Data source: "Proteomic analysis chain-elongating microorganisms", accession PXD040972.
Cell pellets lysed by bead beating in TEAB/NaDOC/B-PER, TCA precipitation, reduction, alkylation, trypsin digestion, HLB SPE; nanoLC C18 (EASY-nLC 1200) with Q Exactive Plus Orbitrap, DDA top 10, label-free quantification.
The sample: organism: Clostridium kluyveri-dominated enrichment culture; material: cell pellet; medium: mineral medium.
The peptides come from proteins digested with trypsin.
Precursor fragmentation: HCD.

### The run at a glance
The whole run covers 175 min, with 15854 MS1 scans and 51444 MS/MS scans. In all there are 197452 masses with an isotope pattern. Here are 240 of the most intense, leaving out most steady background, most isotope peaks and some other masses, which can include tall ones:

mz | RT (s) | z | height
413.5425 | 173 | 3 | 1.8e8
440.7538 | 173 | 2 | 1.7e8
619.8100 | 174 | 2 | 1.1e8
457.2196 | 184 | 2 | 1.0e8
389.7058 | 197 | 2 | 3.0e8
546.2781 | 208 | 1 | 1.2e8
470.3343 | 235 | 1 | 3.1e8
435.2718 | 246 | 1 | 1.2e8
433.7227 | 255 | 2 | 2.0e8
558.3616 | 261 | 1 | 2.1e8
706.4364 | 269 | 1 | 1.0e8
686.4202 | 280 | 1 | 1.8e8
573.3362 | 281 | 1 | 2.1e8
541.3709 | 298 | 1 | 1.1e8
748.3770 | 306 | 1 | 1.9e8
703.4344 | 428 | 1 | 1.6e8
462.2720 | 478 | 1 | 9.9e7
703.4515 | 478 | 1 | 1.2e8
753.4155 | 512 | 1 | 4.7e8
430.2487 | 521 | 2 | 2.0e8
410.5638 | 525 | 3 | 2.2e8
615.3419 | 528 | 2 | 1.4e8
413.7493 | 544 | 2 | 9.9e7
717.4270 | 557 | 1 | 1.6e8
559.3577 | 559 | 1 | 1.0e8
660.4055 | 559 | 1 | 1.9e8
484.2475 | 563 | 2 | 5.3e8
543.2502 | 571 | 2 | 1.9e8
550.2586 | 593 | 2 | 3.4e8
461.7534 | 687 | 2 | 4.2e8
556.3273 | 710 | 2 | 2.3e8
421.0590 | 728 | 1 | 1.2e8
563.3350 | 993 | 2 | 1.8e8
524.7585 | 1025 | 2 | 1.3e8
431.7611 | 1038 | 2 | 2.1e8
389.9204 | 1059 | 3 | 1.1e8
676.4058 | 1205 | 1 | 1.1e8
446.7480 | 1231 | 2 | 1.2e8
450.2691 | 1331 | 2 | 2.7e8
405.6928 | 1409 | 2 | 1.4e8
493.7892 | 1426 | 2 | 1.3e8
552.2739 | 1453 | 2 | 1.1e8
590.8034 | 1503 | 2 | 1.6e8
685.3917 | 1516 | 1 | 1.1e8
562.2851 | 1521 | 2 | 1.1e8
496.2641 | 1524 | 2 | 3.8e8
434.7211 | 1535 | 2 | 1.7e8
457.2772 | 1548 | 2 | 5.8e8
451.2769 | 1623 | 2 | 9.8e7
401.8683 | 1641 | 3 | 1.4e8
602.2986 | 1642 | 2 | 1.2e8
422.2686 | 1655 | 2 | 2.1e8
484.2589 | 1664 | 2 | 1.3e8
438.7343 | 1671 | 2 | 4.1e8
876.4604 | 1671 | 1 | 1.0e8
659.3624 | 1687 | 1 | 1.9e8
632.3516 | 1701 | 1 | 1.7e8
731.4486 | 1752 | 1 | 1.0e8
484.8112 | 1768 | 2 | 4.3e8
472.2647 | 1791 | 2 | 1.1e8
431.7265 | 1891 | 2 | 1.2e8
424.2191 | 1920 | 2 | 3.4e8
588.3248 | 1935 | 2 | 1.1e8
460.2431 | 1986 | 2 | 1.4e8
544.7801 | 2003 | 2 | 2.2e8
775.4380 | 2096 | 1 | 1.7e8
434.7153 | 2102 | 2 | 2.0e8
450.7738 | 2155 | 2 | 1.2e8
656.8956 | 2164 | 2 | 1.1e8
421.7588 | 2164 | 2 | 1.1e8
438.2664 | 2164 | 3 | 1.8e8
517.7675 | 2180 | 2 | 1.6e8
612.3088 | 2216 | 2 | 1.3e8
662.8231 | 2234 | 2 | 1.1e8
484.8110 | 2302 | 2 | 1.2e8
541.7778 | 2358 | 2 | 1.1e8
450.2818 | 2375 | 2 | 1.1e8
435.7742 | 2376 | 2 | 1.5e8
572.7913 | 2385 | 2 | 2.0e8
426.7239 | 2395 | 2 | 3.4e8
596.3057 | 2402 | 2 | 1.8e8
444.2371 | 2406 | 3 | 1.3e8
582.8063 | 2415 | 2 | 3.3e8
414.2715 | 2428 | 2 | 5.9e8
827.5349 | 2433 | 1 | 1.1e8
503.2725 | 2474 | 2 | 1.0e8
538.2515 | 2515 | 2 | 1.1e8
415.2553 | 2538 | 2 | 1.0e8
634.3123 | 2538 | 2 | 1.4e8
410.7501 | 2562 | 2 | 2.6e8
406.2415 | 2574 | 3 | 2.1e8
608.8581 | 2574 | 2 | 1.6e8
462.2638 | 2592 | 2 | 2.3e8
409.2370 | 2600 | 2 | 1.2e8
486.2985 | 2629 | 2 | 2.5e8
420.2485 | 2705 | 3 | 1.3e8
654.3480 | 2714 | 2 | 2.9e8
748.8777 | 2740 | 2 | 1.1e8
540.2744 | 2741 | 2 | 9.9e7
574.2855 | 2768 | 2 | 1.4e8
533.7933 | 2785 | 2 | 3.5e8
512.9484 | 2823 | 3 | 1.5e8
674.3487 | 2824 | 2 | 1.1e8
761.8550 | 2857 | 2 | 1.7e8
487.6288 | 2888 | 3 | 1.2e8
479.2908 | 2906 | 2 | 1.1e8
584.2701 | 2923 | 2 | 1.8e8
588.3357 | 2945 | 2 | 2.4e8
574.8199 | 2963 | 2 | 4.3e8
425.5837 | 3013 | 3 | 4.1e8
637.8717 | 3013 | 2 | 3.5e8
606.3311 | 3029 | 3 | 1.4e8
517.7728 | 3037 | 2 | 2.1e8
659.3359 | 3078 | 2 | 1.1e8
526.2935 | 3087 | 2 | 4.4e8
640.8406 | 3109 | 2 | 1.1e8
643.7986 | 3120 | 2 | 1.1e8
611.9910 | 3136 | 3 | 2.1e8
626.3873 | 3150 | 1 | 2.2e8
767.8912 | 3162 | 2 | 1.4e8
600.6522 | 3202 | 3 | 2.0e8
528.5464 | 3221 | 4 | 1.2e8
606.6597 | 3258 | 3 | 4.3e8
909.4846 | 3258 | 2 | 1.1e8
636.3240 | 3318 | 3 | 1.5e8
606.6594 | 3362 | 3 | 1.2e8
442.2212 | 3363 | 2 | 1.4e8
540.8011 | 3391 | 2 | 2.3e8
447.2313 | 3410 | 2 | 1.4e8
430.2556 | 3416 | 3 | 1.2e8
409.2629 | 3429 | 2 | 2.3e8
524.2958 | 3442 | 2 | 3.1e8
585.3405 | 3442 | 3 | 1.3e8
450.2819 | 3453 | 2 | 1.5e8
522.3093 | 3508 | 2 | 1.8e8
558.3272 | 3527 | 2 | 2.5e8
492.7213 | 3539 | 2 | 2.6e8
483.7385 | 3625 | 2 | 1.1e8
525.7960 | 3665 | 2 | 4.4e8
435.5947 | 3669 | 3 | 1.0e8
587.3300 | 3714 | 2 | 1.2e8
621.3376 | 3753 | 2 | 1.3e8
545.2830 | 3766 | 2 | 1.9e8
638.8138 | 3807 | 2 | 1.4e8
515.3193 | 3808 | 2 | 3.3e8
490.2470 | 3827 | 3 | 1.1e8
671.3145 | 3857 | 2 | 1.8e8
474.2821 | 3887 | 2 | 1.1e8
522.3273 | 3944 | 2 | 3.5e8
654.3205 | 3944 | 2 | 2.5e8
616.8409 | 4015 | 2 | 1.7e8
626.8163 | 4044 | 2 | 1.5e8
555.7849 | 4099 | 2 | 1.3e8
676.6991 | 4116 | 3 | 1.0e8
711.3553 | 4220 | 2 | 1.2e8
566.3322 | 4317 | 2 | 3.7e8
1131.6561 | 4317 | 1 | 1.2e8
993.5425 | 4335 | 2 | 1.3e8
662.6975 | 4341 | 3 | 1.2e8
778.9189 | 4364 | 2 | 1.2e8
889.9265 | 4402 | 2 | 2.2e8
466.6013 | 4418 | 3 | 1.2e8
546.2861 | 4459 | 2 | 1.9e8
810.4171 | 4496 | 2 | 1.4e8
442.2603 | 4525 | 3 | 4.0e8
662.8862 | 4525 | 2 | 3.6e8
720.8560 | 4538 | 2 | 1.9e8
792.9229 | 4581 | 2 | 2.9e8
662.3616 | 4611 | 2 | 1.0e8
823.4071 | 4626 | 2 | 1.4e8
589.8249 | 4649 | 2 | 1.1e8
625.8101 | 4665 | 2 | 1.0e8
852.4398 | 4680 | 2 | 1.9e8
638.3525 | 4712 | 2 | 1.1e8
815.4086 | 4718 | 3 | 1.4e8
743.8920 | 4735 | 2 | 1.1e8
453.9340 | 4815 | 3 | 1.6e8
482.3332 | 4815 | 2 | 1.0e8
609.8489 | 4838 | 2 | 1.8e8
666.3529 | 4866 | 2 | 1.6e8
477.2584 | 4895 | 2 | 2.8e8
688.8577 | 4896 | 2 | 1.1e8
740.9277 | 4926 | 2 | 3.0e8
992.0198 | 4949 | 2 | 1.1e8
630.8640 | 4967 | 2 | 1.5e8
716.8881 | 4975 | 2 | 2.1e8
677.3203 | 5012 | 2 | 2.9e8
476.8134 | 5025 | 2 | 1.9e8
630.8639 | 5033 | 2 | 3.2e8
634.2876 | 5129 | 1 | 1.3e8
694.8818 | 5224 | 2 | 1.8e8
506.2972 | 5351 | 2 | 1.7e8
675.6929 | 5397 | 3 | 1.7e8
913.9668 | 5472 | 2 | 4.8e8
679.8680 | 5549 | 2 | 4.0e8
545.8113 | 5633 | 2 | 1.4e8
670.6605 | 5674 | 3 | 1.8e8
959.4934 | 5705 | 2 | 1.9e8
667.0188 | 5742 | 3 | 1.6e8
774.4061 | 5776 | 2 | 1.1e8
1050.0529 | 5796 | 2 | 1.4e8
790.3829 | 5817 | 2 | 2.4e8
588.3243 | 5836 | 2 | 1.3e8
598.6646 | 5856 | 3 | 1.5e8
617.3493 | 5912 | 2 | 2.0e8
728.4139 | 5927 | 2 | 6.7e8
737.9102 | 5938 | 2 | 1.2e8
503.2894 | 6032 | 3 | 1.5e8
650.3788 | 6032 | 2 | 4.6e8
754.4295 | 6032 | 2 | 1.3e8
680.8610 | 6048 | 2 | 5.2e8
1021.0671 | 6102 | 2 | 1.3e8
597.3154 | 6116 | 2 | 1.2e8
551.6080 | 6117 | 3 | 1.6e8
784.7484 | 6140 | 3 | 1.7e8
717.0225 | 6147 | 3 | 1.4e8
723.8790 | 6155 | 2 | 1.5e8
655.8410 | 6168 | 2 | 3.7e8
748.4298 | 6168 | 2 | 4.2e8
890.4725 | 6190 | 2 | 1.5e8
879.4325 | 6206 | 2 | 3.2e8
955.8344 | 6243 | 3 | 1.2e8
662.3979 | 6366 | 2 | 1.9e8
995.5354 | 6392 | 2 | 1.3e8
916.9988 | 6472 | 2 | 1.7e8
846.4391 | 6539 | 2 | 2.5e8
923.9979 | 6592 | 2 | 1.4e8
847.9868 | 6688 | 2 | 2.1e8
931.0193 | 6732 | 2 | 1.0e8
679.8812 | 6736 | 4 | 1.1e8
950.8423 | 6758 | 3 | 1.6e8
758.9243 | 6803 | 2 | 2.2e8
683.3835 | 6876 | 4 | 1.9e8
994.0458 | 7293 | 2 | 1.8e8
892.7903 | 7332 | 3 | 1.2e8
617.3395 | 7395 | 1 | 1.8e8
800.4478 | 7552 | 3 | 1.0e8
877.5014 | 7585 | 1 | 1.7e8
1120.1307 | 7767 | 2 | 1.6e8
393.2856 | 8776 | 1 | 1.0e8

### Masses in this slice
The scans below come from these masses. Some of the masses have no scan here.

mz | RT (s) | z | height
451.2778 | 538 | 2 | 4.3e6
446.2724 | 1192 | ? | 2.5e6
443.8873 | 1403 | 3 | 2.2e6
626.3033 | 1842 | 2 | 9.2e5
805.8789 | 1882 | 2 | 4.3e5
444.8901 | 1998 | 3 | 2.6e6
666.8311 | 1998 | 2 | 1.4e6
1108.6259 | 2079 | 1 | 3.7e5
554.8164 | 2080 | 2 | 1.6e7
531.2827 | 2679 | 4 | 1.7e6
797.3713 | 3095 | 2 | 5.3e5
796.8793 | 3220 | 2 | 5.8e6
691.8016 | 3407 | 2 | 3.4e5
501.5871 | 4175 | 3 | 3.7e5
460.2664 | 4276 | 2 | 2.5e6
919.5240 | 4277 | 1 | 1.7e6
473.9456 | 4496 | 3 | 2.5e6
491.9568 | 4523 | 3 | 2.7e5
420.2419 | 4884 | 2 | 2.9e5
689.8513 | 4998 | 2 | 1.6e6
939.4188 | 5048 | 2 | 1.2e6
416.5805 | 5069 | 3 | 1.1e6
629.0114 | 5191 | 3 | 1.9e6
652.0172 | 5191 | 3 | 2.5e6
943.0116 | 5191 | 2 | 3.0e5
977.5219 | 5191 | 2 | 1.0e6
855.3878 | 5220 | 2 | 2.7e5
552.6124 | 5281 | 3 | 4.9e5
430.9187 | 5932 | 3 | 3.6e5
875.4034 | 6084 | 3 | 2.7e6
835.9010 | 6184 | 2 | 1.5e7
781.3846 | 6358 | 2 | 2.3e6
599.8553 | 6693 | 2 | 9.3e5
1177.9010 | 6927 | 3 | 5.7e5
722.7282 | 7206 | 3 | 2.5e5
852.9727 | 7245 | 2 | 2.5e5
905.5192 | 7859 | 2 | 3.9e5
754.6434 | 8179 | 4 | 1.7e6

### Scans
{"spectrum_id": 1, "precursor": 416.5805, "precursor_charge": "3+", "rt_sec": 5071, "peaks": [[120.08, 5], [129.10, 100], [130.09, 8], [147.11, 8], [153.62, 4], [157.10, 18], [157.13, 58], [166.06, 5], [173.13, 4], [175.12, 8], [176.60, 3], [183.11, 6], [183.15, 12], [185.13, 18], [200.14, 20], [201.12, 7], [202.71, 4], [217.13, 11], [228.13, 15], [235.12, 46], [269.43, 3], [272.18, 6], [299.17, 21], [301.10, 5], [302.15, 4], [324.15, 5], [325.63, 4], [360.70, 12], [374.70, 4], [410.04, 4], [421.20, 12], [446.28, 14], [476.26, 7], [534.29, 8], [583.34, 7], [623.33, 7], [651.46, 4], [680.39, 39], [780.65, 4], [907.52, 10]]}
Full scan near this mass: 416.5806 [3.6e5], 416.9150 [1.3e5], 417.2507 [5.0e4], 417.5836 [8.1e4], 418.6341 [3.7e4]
Candidates, best first:
1. GVAINIPHWIK 0.99
Fragment matches: 147.11 is y1, 446.28 is y3, 583.34 is y4, 680.39 is y5, 907.52 is y7, 157.10 is b2, 228.13 is b3, 130.09 is y1-NH3, 129.10 is a2, 200.14 is a3, 157.13 is internal AI-CO, 185.13 is internal AI, 235.12 is internal PH, 299.17 is internal AIN, 324.15 is internal HW, 421.20 is internal PHW, 534.29 is internal IPHW

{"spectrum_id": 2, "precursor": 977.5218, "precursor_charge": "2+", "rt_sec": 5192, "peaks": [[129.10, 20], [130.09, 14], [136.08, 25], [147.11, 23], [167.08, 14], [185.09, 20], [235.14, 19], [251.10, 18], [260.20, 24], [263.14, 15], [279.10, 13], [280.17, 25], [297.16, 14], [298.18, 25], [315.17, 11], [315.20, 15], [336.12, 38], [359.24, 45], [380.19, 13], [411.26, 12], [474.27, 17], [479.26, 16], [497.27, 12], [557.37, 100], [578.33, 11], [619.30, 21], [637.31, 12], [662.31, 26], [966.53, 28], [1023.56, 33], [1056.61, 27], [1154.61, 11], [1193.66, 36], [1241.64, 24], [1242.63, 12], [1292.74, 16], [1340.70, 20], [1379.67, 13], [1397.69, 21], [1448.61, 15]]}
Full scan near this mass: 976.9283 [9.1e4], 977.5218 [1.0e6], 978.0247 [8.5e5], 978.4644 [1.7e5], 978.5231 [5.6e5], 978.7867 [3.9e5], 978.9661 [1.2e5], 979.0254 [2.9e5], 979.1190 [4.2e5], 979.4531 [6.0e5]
Candidates, best first:
1. DYGLNVVHGQNTVPSIIK 0.90
Fragment matches: 147.11 is y1, 260.20 is y2, 557.37 is y5, 1056.61 is y10, 1193.66 is y11, 1292.74 is y12, 279.10 is b2, 336.12 is b3, 662.31 is b6, 1397.69 is b13, 129.10 is y1-H2O, 130.09 is y1-NH3, 1379.67 is b13-H2O, 251.10 is a2, 167.08 is internal PS-H2O, 185.09 is internal PS, 280.17 is internal TVP-H2O, 297.16 is internal NTV-H2O, 298.18 is internal TVP, 315.17 is internal NTV, 411.26 is internal PSII, 136.08 is immonium Y

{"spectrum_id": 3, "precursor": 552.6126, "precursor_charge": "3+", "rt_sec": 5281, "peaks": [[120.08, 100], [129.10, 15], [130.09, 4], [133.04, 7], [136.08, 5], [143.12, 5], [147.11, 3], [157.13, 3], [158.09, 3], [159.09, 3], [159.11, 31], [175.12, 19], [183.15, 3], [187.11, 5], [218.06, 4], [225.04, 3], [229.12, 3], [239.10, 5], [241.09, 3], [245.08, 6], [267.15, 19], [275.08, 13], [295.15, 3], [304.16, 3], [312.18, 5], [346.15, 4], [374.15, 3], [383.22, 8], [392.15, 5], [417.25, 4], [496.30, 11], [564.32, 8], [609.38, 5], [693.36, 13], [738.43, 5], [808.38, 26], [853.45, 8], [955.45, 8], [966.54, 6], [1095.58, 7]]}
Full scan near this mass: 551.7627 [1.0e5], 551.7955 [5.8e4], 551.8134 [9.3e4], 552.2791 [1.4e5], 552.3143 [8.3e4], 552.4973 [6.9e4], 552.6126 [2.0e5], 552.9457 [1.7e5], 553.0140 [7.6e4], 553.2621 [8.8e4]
Candidates, best first:
1. SVC(+57.02)GGVELDEILAHR picked at isotope +1 0.99
Fragment matches: 175.12 is y1, 312.18 is y2, 383.22 is y3, 496.30 is y4, 609.38 is y5, 738.43 is y6, 853.45 is y7, 966.54 is y8, 1095.58 is y9, 187.11 is b2, 158.09 is y1-NH3, 159.11 is a2, 275.08 is internal C(+57.02)GG, 374.15 is internal VC(+57.02)GG, 133.04 is immonium C(cam)

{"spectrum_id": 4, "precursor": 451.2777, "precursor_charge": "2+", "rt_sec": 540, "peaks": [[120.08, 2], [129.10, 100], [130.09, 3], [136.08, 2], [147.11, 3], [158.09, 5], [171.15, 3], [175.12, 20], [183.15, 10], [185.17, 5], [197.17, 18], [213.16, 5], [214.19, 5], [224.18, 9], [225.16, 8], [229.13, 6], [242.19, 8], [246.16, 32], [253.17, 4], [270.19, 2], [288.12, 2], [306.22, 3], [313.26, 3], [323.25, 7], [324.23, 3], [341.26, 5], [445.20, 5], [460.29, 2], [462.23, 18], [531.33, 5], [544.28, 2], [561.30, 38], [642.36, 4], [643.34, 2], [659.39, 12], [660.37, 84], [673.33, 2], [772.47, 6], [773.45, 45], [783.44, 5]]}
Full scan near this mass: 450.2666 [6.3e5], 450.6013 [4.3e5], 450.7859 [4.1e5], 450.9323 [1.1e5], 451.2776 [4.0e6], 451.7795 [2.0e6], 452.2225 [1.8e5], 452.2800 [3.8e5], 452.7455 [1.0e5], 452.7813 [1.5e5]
Candidates, best first: unassigned

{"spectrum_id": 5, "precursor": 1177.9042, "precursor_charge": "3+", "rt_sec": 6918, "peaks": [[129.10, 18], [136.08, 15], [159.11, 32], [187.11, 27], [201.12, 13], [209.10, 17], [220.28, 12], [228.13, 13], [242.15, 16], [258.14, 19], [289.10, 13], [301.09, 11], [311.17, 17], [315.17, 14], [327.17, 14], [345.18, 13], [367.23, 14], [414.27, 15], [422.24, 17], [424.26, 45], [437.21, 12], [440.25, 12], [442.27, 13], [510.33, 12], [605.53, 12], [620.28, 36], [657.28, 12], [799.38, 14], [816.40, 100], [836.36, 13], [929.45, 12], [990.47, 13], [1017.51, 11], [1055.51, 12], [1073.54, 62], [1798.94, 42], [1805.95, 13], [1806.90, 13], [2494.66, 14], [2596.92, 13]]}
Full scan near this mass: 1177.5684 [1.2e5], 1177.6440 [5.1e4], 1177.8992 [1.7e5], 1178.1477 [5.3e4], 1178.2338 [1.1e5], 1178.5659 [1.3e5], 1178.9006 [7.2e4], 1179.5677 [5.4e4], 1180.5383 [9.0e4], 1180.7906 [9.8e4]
Candidates, best first:
1. SVASLNPDDTIDKAAQVMMENNIGSLPVC(+57.02)QQGK picked at isotope +1 0.40
2. SVASLN(+0.98)PDDTIDKAAQVMMENNIGSLPVC(+57.02)QQGK 0.15
Fragment matches for the leading candidate: 620.28 is y5, 816.40 is y7, 1073.54 is y10, 187.11 is b2, 258.14 is b3, 345.18 is b4, 129.10 is y1-H2O, 315.17 is y3-NH3, 799.38 is y7-NH3, 327.17 is b4-H2O, 440.25 is b5-H2O, 159.11 is a2, 201.12 is internal SL, 228.13 is internal LN, 289.10 is internal C(+57.02)Q, 657.28 is internal PDDTID

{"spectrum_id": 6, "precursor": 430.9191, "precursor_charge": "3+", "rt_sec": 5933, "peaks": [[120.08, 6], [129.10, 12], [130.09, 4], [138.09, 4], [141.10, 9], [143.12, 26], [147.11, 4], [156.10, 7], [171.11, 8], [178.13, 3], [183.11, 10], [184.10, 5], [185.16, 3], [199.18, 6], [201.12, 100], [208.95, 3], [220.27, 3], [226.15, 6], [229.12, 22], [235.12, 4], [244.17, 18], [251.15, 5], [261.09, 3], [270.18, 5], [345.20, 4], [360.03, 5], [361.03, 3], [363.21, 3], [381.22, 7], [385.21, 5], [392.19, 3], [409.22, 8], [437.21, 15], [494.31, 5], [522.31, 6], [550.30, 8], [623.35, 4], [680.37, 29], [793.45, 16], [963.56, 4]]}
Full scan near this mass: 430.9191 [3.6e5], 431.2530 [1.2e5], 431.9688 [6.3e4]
Candidates, best first:
1. DLVGILGEIHPK 0.99
Fragment matches: 147.11 is y1, 244.17 is y2, 381.22 is y3, 494.31 is y4, 623.35 is y5, 680.37 is y6, 793.45 is y7, 963.56 is y9, 229.12 is b2, 385.21 is b4, 129.10 is y1-H2O, 130.09 is y1-NH3, 226.15 is y2-H2O, 363.21 is y3-H2O, 201.12 is a2, 143.12 is internal GI-CO, 171.11 is internal GI, 235.12 is internal HP, 251.15 is internal IH, 270.18 is internal LVG, 437.21 is internal GEIH

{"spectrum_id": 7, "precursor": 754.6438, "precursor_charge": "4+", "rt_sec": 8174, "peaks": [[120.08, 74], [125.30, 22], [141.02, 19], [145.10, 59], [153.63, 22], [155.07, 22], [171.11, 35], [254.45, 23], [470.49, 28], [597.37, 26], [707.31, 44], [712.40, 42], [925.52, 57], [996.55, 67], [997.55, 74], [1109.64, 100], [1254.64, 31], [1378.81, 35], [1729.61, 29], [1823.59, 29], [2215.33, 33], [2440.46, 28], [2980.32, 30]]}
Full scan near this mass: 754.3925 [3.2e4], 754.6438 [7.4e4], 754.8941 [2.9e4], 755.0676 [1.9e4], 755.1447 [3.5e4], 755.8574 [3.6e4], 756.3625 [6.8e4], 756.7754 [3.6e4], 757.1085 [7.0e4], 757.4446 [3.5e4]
Candidates, best first:
1. TAPTMTEFVGTAGGDTVGLVIANVDSLLHK picked at isotope +1 0.60
Fragment matches: 597.37 is y5, 712.40 is y6, 925.52 is y8, 996.55 is y9, 1109.64 is y10, 1378.81 is y13, 145.10 is a2, 171.11 is internal GL, 707.31 is internal PTMTEF, 120.08 is immonium F, 997.55 is y9 13C

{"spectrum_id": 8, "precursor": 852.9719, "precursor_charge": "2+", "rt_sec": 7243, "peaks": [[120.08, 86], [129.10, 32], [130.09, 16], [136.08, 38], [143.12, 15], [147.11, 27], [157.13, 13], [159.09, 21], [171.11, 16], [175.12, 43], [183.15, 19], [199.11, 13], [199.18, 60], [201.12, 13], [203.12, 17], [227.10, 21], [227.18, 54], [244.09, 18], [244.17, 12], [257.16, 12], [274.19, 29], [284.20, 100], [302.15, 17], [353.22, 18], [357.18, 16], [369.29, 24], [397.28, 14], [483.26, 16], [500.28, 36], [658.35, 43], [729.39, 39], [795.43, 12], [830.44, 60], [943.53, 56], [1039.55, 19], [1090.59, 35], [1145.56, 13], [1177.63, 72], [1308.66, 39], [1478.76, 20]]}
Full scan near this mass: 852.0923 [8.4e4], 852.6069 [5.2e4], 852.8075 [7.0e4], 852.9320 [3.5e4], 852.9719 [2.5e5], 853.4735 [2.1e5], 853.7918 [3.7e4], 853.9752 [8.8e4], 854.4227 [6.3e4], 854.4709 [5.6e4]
Candidates, best first:
1. LLGLMSFLTAGTPEVR 0.99
Fragment matches: 175.12 is y1, 274.19 is y2, 500.28 is y4, 658.35 is y6, 729.39 is y7, 830.44 is y8, 943.53 is y9, 1090.59 is y10, 1177.63 is y11, 1308.66 is y12, 1478.76 is y14, 227.18 is b2, 284.20 is b3, 397.28 is b4, 257.16 is y2-NH3, 483.26 is y4-NH3, 199.18 is a2, 369.29 is a4, 143.12 is internal LG-CO, 171.11 is internal LG, 199.11 is internal TP, 227.10 is internal PE, 302.15 is internal GLM, 120.08 is immonium F

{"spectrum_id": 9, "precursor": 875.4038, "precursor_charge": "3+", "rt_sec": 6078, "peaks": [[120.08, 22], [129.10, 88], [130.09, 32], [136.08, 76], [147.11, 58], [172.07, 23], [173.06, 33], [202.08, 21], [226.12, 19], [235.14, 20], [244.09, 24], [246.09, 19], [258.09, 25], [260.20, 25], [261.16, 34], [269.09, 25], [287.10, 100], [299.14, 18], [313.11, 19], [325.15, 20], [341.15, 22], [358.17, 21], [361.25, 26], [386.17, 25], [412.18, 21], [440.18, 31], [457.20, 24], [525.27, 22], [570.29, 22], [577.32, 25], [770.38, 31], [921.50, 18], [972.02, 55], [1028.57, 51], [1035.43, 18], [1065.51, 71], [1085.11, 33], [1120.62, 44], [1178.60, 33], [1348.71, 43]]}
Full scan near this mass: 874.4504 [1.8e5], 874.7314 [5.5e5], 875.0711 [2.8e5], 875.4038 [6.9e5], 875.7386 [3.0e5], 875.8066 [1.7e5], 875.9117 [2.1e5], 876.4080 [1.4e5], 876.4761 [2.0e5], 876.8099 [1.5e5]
Candidates, best first:
1. GSMDENSEYYVGLIGTHGFAYANK picked at isotope +1 0.85
Fragment matches: 147.11 is y1, 261.16 is y2, 770.38 is y7, 1065.51 is y10, 1178.60 is y11, 1348.71 is y13, 129.10 is y1-H2O, 130.09 is y1-NH3, 258.09 is b3-H2O, 120.08 is immonium F, 136.08 is immonium Y

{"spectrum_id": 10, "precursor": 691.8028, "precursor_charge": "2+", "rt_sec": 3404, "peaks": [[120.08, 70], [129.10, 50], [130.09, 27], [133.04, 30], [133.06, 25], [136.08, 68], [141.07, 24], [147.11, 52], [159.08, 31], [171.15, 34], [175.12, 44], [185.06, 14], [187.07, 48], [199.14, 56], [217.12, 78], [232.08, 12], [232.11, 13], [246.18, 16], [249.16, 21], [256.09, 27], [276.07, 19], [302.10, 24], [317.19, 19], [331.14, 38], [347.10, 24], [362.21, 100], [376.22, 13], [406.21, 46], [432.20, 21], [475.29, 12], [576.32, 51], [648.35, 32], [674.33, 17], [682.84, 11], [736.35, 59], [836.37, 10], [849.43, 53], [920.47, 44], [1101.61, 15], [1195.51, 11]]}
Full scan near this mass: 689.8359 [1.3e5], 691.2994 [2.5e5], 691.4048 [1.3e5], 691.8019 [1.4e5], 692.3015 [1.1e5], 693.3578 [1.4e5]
Candidates, best first:
1. GEDC(+57.02)ALC(+57.02)GLC(+57.02)VK picked at isotope +1 0.99
Fragment matches: 147.11 is y1, 246.18 is y2, 406.21 is y3, 576.32 is y5, 736.35 is y6, 849.43 is y7, 920.47 is y8, 1195.51 is y10, 187.07 is b2, 302.10 is b3, 129.10 is y1-H2O, 130.09 is y1-NH3, 159.08 is a2, 331.14 is internal LC(+57.02)G, 347.10 is internal DC(+57.02)A, 133.04 is immonium C(cam)

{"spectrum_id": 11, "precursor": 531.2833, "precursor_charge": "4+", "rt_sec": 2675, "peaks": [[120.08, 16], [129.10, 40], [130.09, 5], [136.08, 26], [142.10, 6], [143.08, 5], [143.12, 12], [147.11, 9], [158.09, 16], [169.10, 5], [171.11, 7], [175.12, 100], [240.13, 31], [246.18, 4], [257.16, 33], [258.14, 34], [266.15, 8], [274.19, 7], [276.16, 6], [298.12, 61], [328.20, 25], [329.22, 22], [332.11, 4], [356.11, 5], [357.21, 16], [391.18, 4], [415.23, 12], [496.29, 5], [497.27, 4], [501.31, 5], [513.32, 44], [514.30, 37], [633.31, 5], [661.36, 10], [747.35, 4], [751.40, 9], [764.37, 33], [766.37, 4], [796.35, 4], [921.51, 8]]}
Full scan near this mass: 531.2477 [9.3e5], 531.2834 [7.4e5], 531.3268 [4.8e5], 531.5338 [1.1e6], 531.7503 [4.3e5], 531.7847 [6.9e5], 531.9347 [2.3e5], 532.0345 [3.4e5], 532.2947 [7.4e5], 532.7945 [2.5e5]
Candidates, best first:
1. KYLKPGEKPEATFELDEK 0.60
Fragment matches: 147.11 is y1, 276.16 is y2, 391.18 is y3, 633.31 is y5, 497.27 is b13^3, 129.10 is y1-H2O, 130.09 is y1-NH3, 258.14 is y2-H2O, 120.08 is immonium F, 136.08 is immonium Y

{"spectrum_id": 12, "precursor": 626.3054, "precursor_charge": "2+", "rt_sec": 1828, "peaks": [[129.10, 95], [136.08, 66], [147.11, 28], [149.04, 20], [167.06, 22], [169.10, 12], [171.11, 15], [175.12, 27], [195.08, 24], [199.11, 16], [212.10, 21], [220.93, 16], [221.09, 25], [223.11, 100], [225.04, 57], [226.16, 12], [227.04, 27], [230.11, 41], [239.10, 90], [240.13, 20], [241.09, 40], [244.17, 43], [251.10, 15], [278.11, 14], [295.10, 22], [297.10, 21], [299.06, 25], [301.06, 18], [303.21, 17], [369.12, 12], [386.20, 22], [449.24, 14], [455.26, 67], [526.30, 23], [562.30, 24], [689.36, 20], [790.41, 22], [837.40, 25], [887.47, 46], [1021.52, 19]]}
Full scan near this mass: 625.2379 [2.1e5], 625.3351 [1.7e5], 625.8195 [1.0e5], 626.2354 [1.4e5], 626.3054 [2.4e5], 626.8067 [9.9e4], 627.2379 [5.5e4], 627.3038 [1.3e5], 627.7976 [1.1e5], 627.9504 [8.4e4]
Candidates, best first:
1. SYNPTYAPNPK 0.99
Fragment matches: 147.11 is y1, 244.17 is y2, 455.26 is y4, 526.30 is y5, 689.36 is y6, 790.41 is y7, 887.47 is y8, 251.10 is b2, 129.10 is y1-H2O, 226.16 is y2-H2O, 223.11 is a2, 136.08 is immonium Y

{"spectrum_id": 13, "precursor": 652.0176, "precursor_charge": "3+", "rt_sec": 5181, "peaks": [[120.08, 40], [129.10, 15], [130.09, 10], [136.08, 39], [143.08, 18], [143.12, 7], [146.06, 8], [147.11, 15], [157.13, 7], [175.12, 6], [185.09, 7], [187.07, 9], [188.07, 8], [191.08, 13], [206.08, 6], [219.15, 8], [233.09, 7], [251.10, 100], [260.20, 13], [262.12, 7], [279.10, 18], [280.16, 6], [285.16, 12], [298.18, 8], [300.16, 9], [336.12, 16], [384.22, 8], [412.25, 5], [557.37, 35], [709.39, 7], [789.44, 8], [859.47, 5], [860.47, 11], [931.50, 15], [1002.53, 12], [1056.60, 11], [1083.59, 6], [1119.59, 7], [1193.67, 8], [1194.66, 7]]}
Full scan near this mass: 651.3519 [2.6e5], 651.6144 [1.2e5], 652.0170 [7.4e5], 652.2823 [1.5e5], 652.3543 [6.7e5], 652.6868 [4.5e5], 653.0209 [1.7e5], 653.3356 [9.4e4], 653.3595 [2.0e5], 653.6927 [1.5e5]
The same neutral mass as scan 2, at another charge and at about the same time. The peaks in common include that scan's b2, b3, y1, y2, y5, y10 and y11.
Candidates, best first:
1. DYGLNVVHGQNTVPSIIK 0.90
Fragment matches: 147.11 is y1, 260.20 is y2, 557.37 is y5, 1056.60 is y10, 1193.67 is y11, 279.10 is b2, 336.12 is b3, 129.10 is y1-H2O, 130.09 is y1-NH3, 251.10 is a2, 185.09 is internal PS, 280.16 is internal TVP-H2O, 285.16 is internal GLN, 298.18 is internal TVP, 384.22 is internal GLNV, 136.08 is immonium Y

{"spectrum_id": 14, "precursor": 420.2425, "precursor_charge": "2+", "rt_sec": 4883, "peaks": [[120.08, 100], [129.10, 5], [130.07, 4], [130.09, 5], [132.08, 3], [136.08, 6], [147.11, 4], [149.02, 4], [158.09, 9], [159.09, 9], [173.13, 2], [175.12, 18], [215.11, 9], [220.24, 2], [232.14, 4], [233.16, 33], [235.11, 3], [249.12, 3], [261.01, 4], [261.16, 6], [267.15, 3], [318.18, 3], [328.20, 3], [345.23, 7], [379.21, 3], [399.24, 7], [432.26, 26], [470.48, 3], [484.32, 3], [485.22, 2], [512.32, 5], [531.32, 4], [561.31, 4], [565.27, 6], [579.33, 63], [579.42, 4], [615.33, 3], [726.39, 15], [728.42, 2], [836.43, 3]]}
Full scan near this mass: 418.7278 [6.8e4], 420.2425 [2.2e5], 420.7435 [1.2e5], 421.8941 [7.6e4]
Candidates, best first:
1. LFFSIGR 0.95
Fragment matches: 175.12 is y1, 232.14 is y2, 345.23 is y3, 432.26 is y4, 579.33 is y5, 726.39 is y6, 261.16 is b2, 158.09 is y1-NH3, 215.11 is y2-NH3, 328.20 is y3-NH3, 561.31 is y5-H2O, 233.16 is a2, 235.11 is internal FS, 120.08 is immonium F

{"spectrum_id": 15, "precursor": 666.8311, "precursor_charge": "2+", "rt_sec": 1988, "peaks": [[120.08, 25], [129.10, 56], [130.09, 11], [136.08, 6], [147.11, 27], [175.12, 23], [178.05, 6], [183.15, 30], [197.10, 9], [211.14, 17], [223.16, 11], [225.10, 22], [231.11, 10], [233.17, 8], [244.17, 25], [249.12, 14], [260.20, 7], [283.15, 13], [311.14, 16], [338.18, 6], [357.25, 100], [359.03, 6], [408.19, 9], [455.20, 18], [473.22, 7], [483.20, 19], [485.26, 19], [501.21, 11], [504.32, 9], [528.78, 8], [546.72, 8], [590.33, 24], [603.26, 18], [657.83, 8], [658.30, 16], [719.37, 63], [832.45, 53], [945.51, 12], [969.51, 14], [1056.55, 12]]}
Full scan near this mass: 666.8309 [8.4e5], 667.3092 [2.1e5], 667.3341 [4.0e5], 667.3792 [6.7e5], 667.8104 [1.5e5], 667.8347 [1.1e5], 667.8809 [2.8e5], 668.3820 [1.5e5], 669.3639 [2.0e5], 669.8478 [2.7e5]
Candidates, best first:
1. EFSHIESNTIR 0.99
Fragment matches: 175.12 is y1, 590.33 is y5, 719.37 is y6, 832.45 is y7, 969.51 is y8, 485.26 is y8^2, 1056.55 is y9, 528.78 is y9^2, 501.21 is b4, 483.20 is b4-H2O, 249.12 is a2, 473.22 is a4, 657.83 is precursor-H2O^2, 338.18 is internal SHI, 120.08 is immonium F

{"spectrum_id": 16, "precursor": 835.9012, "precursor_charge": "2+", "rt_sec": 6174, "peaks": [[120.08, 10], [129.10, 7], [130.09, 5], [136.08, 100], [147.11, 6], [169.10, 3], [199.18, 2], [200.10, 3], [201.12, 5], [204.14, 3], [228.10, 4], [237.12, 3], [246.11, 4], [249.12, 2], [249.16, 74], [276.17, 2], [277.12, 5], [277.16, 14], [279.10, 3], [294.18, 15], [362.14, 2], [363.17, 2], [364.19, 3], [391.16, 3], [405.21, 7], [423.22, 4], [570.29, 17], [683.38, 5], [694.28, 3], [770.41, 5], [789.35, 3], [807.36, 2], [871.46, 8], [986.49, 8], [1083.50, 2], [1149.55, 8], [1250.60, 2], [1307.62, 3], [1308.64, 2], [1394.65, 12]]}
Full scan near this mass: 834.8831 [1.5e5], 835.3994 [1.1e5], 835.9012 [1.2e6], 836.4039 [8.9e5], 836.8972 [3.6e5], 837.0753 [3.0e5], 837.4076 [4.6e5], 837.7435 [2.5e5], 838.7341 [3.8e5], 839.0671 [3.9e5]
Candidates, best first:
1. YISGTYDTSIFEFK 0.99
Fragment matches: 147.11 is y1, 294.18 is y2, 423.22 is y3, 570.29 is y4, 683.38 is y5, 770.41 is y6, 871.46 is y7, 986.49 is y8, 1149.55 is y9, 1250.60 is y10, 1307.62 is y11, 1394.65 is y12, 277.16 is b2, 364.19 is b3, 129.10 is y1-H2O, 130.09 is y1-NH3, 276.17 is y2-H2O, 405.21 is y3-H2O, 1083.50 is b10-H2O, 249.16 is a2, 201.12 is internal IS, 228.10 is internal SGT-H2O, 246.11 is internal SGT, 277.12 is internal FE, 279.10 is internal YD, 120.08 is immonium F, 136.08 is immonium Y

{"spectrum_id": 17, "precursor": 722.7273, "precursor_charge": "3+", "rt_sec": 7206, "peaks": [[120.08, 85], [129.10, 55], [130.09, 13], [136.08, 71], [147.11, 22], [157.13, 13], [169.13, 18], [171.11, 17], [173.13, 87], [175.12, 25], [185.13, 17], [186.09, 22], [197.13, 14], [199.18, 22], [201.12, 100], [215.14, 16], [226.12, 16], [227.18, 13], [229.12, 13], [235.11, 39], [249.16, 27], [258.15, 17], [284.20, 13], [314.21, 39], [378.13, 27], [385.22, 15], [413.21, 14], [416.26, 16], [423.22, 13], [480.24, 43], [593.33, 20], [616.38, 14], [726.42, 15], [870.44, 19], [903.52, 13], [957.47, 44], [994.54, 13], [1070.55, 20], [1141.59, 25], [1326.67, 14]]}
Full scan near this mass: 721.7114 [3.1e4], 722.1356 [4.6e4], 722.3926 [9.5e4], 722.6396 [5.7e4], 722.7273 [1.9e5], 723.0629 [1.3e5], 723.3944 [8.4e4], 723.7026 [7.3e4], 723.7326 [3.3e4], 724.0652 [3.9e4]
Candidates, best first:
1. TVIIGAGNIGQAISNYIGFEK picked at isotope +1 0.99
Fragment matches: 147.11 is y1, 423.22 is y3, 480.24 is y4, 593.33 is y5, 870.44 is y7, 957.47 is y8, 1070.55 is y9, 1141.59 is y10, 1326.67 is y12, 201.12 is b2, 314.21 is b3, 129.10 is y1-H2O, 130.09 is y1-NH3, 258.15 is y2-H2O, 173.13 is a2, 157.13 is internal AI-CO, 171.11 is internal IG, 185.13 is internal AI, 186.09 is internal GQ, 199.18 is internal II-CO, 227.18 is internal II, 284.20 is internal IIG, 413.21 is internal NIGQ, 120.08 is immonium F, 136.08 is immonium Y

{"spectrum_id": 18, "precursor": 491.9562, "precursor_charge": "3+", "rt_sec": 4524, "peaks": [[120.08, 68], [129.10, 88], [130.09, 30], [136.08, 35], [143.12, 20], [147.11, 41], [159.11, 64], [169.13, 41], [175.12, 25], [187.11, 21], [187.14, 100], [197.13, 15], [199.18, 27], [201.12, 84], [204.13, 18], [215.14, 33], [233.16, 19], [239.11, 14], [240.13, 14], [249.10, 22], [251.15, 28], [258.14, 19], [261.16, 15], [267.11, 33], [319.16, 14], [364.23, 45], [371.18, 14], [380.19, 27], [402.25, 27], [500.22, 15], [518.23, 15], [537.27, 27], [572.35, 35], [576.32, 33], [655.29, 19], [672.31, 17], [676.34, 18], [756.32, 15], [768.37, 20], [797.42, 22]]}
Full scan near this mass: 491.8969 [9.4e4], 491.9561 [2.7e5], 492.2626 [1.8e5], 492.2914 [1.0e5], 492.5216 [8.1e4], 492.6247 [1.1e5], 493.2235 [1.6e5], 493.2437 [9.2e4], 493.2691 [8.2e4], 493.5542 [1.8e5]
Candidates, best first:
1. VRQEYLLGIGGIR 0.60
Fragment matches: 175.12 is y1, 402.25 is y4, 572.35 is y6, 676.34 is b5, 120.08 is b2-NH3^2, 136.08 is immonium Y

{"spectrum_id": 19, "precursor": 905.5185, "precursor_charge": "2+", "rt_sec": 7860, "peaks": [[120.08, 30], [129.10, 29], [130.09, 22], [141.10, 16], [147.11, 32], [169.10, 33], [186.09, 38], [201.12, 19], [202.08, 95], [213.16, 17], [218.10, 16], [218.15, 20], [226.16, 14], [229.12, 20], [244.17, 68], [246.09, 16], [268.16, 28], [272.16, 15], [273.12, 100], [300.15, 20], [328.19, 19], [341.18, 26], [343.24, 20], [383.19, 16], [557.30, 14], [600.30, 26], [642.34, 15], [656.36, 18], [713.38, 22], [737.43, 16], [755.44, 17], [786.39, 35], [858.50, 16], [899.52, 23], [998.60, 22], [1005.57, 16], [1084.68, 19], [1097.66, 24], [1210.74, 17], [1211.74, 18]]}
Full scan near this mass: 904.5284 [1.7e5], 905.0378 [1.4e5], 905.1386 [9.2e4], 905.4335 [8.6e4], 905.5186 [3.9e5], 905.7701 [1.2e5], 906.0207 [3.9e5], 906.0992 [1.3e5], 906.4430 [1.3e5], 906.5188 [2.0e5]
Candidates, best first:
1. SNAIDVLVVDSVAALVPK 0.99
Fragment matches: 147.11 is y1, 244.17 is y2, 343.24 is y3, 899.52 is y9, 1097.66 is y11, 1210.74 is y12, 202.08 is b2, 273.12 is b3, 600.30 is b6, 713.38 is b7, 129.10 is y1-H2O, 130.09 is y1-NH3, 226.16 is y2-H2O, 186.09 is internal NA, 201.12 is internal ID-CO, 213.16 is internal VL, 229.12 is internal ID, 300.15 is internal AID, 328.19 is internal IDV, 1211.74 is y12 13C

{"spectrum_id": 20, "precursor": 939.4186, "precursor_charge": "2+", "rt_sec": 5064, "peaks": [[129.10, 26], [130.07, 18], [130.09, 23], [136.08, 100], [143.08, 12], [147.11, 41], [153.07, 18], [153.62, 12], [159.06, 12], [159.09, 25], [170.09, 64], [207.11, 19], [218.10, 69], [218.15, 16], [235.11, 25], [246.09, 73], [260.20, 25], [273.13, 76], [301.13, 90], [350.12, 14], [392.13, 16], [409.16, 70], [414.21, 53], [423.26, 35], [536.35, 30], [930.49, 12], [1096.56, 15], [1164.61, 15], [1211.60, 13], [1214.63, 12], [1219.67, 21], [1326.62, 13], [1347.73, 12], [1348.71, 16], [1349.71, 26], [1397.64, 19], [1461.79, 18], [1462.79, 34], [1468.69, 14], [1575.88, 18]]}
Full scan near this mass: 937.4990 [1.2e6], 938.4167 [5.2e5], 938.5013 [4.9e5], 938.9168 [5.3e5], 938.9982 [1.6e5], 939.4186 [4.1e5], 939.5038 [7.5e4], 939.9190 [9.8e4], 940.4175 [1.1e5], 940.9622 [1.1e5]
Candidates, best first:
1. NMYAADDGNC(+57.02)EVLYLK picked at isotope +2 0.80
2. NMYAADDGN(+0.98)C(+57.02)EVLYLK picked at isotope +1 0.10
Fragment matches for the leading candidate: 147.11 is y1, 260.20 is y2, 423.26 is y3, 536.35 is y4, 246.09 is b2, 409.16 is b3, 129.10 is y1-H2O, 130.09 is y1-NH3, 392.13 is b3-NH3, 218.10 is a2, 136.08 is immonium Y

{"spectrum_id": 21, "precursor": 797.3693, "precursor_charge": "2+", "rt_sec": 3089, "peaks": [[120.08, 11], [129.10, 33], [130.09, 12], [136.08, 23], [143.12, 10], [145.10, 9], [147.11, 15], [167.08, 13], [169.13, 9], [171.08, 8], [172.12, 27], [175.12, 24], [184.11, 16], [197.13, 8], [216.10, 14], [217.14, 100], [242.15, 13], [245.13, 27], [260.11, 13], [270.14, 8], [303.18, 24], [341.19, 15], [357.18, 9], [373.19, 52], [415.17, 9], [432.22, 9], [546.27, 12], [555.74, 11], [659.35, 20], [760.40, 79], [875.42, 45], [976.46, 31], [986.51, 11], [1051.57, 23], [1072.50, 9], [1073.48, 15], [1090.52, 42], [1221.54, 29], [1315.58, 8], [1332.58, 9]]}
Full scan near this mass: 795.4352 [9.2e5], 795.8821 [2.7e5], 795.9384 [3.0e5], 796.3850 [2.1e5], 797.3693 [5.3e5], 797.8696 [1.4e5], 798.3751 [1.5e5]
Candidates, best first:
1. MIQMNTN(+0.98)TLNEQR 0.99
Fragment matches: 175.12 is y1, 303.18 is y2, 432.22 is y3, 546.27 is y4, 659.35 is y5, 760.40 is y6, 875.42 is y7, 976.46 is y8, 1090.52 is y9, 1221.54 is y10, 245.13 is b2, 373.19 is b3, 1072.50 is y9-H2O, 1073.48 is y9-NH3, 1332.58 is y11-NH3, 217.14 is a2, 216.10 is internal NT, 242.15 is internal IQ, 260.11 is internal QM, 357.18 is internal LNE

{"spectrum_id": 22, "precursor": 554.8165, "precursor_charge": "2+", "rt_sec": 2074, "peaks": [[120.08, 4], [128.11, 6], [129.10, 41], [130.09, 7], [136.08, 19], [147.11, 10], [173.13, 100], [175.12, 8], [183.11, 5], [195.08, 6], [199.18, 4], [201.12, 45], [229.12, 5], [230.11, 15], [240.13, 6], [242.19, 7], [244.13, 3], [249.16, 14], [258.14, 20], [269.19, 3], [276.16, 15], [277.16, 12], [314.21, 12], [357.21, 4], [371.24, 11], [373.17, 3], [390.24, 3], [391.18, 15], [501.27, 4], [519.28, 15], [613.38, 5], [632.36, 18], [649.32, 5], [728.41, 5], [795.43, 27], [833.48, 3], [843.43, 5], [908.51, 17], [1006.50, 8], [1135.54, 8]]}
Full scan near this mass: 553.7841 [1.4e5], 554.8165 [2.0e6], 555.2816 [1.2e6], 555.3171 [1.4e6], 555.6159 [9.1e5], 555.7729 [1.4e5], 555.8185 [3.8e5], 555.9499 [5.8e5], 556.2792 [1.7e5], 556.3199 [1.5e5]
Candidates, best first:
1. SLIYLKDEK 0.99
Fragment matches: 147.11 is y1, 276.16 is y2, 391.18 is y3, 519.28 is y4, 632.36 is y5, 795.43 is y6, 908.51 is y7, 201.12 is b2, 314.21 is b3, 833.48 is b7, 129.10 is y1-H2O, 130.09 is y1-NH3, 258.14 is y2-H2O, 373.17 is y3-H2O, 501.27 is y4-H2O, 183.11 is b2-H2O, 173.13 is a2, 242.19 is internal LK, 244.13 is internal KD, 249.16 is internal IY-CO, 277.16 is internal IY, 357.21 is internal LKD, 390.24 is internal LIY, 136.08 is immonium Y

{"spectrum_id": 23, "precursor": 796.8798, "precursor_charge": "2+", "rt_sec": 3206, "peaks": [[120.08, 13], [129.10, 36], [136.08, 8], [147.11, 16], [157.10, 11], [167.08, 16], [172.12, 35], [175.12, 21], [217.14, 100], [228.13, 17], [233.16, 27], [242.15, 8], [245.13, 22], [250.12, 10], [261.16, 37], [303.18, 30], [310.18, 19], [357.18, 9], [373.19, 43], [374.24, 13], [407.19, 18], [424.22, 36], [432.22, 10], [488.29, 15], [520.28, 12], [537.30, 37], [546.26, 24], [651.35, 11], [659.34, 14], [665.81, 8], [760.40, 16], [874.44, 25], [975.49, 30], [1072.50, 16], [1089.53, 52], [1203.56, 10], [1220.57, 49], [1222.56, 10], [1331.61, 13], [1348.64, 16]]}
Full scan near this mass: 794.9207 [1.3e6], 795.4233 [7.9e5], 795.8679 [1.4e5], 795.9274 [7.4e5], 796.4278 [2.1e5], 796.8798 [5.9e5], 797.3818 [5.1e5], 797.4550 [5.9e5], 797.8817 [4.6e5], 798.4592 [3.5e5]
Relative to scan 21, the neutral mass is about 0.98 Da lighter. Shared peaks include scan 21's b2, b3, y1, y2, y3, y4, y5 and y6. Moved by the same mass: scan 21's y7 to 874.44, y8 to 975.49, y9 to 1089.53, y10 to 1220.57.
Candidates, best first:
1. MIQMNTNTLNEQR 0.99
Fragment matches: 175.12 is y1, 303.18 is y2, 432.22 is y3, 546.26 is y4, 659.34 is y5, 760.40 is y6, 874.44 is y7, 975.49 is y8, 1089.53 is y9, 1220.57 is y10, 1348.64 is y11, 245.13 is b2, 373.19 is b3, 1072.50 is y9-NH3, 1331.61 is y11-NH3, 665.81 is y11-H2O^2, 217.14 is a2, 228.13 is internal LN, 242.15 is internal IQ, 357.18 is internal LNE

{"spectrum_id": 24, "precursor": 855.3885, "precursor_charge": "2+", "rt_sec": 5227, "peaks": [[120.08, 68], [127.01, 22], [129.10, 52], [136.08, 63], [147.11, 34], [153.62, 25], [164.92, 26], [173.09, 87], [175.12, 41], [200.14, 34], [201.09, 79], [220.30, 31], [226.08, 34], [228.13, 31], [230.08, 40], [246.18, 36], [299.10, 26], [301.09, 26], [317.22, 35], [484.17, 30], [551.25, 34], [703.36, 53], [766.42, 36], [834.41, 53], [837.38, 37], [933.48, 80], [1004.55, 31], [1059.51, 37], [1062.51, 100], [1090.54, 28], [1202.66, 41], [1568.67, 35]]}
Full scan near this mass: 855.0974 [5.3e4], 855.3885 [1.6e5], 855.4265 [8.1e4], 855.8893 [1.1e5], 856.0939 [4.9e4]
Candidates, best first:
1. AEENGFEVMEAADAVK 0.99
Fragment matches: 147.11 is y1, 246.18 is y2, 317.22 is y3, 703.36 is y7, 834.41 is y8, 933.48 is y9, 1062.51 is y10, 201.09 is b2, 129.10 is y1-H2O, 484.17 is b5-NH3, 173.09 is a2, 120.08 is immonium F

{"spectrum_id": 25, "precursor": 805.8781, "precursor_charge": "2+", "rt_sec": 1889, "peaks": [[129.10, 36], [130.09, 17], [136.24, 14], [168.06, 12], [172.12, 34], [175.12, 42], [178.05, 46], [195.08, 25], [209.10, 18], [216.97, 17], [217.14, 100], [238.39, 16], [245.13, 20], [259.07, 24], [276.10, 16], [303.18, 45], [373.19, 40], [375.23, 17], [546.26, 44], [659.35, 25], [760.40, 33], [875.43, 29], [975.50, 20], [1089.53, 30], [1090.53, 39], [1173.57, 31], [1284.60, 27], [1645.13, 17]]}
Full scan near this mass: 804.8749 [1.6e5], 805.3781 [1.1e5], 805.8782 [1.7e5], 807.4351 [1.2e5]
Candidates, best first:
1. MIQM(+15.99)NTNTLNEQR picked at isotope +2 0.98
Fragment matches: 175.12 is y1, 303.18 is y2, 546.26 is y4, 659.35 is y5, 760.40 is y6, 1089.53 is y9, 245.13 is b2, 373.19 is b3, 217.14 is a2, 276.10 is internal QM(+15.99), 1090.53 is y9 13C

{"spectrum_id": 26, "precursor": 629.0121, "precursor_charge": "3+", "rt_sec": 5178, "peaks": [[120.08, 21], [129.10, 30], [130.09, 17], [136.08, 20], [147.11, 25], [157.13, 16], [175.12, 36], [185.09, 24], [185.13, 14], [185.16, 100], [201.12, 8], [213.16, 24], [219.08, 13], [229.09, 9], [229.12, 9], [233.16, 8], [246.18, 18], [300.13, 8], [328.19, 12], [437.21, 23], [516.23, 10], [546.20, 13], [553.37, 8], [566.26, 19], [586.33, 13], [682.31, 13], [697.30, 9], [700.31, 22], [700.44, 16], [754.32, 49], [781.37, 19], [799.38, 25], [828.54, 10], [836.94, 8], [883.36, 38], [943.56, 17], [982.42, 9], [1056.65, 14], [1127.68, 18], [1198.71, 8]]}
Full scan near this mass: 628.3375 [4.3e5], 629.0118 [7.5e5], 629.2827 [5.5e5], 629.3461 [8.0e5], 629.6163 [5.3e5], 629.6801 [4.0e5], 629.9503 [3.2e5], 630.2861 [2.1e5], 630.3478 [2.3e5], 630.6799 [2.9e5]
Candidates, best first:
1. IVDMNNAAIDKGVNALVK 0.99
Fragment matches: 147.11 is y1, 246.18 is y2, 700.44 is y7, 828.54 is y8, 943.56 is y9, 1056.65 is y10, 1127.68 is y11, 1198.71 is y12, 836.94 is y16^2, 213.16 is b2, 328.19 is b3, 129.10 is y1-H2O, 130.09 is y1-NH3, 185.16 is a2, 300.13 is internal NNA

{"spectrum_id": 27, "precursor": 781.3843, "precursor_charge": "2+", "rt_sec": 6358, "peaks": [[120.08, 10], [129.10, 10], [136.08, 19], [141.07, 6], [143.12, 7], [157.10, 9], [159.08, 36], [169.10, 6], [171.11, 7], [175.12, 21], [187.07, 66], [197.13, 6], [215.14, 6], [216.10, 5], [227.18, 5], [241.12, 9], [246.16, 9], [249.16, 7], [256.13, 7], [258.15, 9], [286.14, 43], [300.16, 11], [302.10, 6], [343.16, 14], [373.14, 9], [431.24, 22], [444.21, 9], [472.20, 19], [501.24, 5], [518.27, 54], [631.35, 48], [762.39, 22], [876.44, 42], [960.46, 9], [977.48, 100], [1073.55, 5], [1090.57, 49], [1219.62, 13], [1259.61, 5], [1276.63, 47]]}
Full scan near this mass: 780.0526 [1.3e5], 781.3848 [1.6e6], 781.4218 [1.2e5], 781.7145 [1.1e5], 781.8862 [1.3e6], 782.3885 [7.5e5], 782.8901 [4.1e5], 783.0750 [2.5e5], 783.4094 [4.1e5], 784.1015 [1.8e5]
Candidates, best first:
1. DAVGEITNMISGQAR 0.99
Fragment matches: 175.12 is y1, 246.16 is y2, 431.24 is y4, 518.27 is y5, 631.35 is y6, 762.39 is y7, 876.44 is y8, 977.48 is y9, 1090.57 is y10, 1219.62 is y11, 1276.63 is y12, 187.07 is b2, 286.14 is b3, 343.16 is b4, 472.20 is b5, 501.24 is y5-NH3, 960.46 is y9-NH3, 1073.55 is y10-NH3, 1259.61 is y12-NH3, 159.08 is a2, 258.15 is a3, 444.21 is a5, 129.10 is internal VG-CO, 143.12 is internal AV-CO, 157.10 is internal VG, 171.11 is internal AV, 197.13 is internal IT-H2O, 215.14 is internal IT, 216.10 is internal TN, 300.16 is internal GEI

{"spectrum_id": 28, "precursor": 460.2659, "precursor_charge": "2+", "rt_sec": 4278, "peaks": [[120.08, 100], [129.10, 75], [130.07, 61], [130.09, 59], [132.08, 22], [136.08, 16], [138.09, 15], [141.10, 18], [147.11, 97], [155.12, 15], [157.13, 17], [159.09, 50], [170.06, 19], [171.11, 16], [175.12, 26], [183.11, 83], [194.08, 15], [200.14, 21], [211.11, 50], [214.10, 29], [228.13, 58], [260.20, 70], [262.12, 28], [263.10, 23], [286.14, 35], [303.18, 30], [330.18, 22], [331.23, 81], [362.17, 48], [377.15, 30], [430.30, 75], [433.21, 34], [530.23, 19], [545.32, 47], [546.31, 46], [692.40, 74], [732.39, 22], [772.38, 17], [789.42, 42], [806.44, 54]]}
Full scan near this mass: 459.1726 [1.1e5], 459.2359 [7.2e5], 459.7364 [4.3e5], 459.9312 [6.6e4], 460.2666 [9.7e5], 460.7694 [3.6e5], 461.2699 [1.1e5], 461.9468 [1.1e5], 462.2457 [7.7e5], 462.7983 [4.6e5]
Candidates, best first:
1. LNFDVALK 0.99
Fragment matches: 147.11 is y1, 260.20 is y2, 331.23 is y3, 430.30 is y4, 692.40 is y6, 806.44 is y7, 228.13 is b2, 129.10 is y1-H2O, 130.09 is y1-NH3, 789.42 is y7-NH3, 211.11 is b2-NH3, 200.14 is a2, 171.11 is internal VA, 262.12 is internal NF, 263.10 is internal FD, 286.14 is internal DVA, 362.17 is internal FDV, 377.15 is internal NFD, 433.21 is internal FDVA, 120.08 is immonium F

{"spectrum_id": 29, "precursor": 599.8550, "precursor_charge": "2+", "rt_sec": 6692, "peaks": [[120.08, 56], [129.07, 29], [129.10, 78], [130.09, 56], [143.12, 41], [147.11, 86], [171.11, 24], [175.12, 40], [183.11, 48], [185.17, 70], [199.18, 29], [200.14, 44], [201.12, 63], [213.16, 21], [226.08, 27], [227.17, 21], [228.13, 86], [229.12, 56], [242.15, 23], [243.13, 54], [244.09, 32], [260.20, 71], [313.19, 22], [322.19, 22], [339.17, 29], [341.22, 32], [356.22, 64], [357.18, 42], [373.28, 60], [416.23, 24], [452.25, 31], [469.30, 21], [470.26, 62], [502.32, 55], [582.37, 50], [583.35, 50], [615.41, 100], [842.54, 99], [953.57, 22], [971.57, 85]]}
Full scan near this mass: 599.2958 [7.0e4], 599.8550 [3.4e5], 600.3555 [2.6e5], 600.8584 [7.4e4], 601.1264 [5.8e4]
Candidates, best first:
1. GAVENILEILK 0.99
Fragment matches: 147.11 is y1, 260.20 is y2, 373.28 is y3, 502.32 is y4, 615.41 is y5, 842.54 is y7, 971.57 is y8, 129.07 is b2, 228.13 is b3, 357.18 is b4, 129.10 is y1-H2O, 130.09 is y1-NH3, 953.57 is y8-H2O, 339.17 is b4-H2O, 200.14 is a3, 143.12 is internal AV-CO, 171.11 is internal AV, 199.18 is internal IL-CO, 201.12 is internal VE-CO, 226.08 is internal EN-H2O, 227.17 is internal IL, 229.12 is internal VE, 243.13 is internal LE, 244.09 is internal EN, 341.22 is internal NIL, 356.22 is internal ILE, 469.30 is internal ILEI, 470.26 is internal ENIL

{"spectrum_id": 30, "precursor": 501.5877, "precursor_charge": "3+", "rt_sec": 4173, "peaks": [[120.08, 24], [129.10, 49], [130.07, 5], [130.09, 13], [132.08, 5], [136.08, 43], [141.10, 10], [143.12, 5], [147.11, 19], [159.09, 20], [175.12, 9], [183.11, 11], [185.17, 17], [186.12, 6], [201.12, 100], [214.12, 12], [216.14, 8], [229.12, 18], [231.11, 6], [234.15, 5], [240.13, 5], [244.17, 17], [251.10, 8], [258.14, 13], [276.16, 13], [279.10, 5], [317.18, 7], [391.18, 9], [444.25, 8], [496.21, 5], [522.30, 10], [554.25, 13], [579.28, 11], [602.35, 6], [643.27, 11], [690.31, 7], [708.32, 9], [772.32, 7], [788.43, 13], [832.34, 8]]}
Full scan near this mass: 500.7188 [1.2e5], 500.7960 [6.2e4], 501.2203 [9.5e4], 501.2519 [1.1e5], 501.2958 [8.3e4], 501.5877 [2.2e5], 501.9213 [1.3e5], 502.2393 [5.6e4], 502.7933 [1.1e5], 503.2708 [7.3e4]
Candidates, best first:
1. ISKDILDYYDEK picked at isotope +1 0.99
Fragment matches: 147.11 is y1, 276.16 is y2, 391.18 is y3, 554.25 is y4, 832.34 is y6, 201.12 is b2, 444.25 is b4, 129.10 is y1-H2O, 130.09 is y1-NH3, 258.14 is y2-H2O, 183.11 is b2-H2O, 216.14 is internal SK, 229.12 is internal DI, 251.10 is internal DY-CO, 279.10 is internal DY, 136.08 is immonium Y

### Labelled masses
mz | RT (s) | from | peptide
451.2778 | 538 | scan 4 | no label
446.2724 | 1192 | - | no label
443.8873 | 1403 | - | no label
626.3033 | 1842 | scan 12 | SYNPTYAPNPK
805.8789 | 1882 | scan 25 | MIQM(+15.99)NTNTLNEQR picked at isotope +2
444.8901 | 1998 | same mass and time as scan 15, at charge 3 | EFSHIESNTIR
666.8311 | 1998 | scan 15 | EFSHIESNTIR
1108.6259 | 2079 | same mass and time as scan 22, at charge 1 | SLIYLKDEK
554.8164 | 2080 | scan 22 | SLIYLKDEK
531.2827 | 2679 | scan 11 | KYLKPGEKPEATFELDEK (uncertain)
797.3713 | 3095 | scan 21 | MIQMNTN(+0.98)TLNEQR
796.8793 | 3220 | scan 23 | MIQMNTNTLNEQR
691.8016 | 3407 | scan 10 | GEDC(+57.02)ALC(+57.02)GLC(+57.02)VK picked at isotope +1
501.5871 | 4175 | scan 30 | ISKDILDYYDEK picked at isotope +1
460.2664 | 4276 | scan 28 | LNFDVALK
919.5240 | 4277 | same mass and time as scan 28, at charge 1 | LNFDVALK
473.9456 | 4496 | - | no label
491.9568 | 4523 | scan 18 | VRQEYLLGIGGIR (uncertain)
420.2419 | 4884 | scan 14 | LFFSIGR
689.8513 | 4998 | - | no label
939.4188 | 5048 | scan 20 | NMYAADDGNC(+57.02)EVLYLK picked at isotope +2 (uncertain)
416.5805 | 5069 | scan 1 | GVAINIPHWIK
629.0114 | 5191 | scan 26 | IVDMNNAAIDKGVNALVK
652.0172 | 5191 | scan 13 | DYGLNVVHGQNTVPSIIK
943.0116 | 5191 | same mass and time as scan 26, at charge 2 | IVDMNNAAIDKGVNALVK
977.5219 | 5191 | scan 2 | DYGLNVVHGQNTVPSIIK
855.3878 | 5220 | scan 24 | AEENGFEVMEAADAVK
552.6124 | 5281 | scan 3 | SVC(+57.02)GGVELDEILAHR picked at isotope +1
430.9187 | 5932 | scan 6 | DLVGILGEIHPK
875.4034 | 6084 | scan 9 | GSMDENSEYYVGLIGTHGFAYANK picked at isotope +1
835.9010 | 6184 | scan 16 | YISGTYDTSIFEFK
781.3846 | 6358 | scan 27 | DAVGEITNMISGQAR
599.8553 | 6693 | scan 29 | GAVENILEILK
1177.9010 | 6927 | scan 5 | SVASLNPDDTIDKAAQVMMENNIGSLPVC(+57.02)QQGK picked at isotope +1 (only a guess)
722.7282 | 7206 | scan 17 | TVIIGAGNIGQAISNYIGFEK picked at isotope +1
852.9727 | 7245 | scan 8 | LLGLMSFLTAGTPEVR
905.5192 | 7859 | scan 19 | SNAIDVLVVDSVAALVPK
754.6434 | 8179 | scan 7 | TAPTMTEFVGTAGGDTVGLVIANVDSLLHK picked at isotope +1 (uncertain)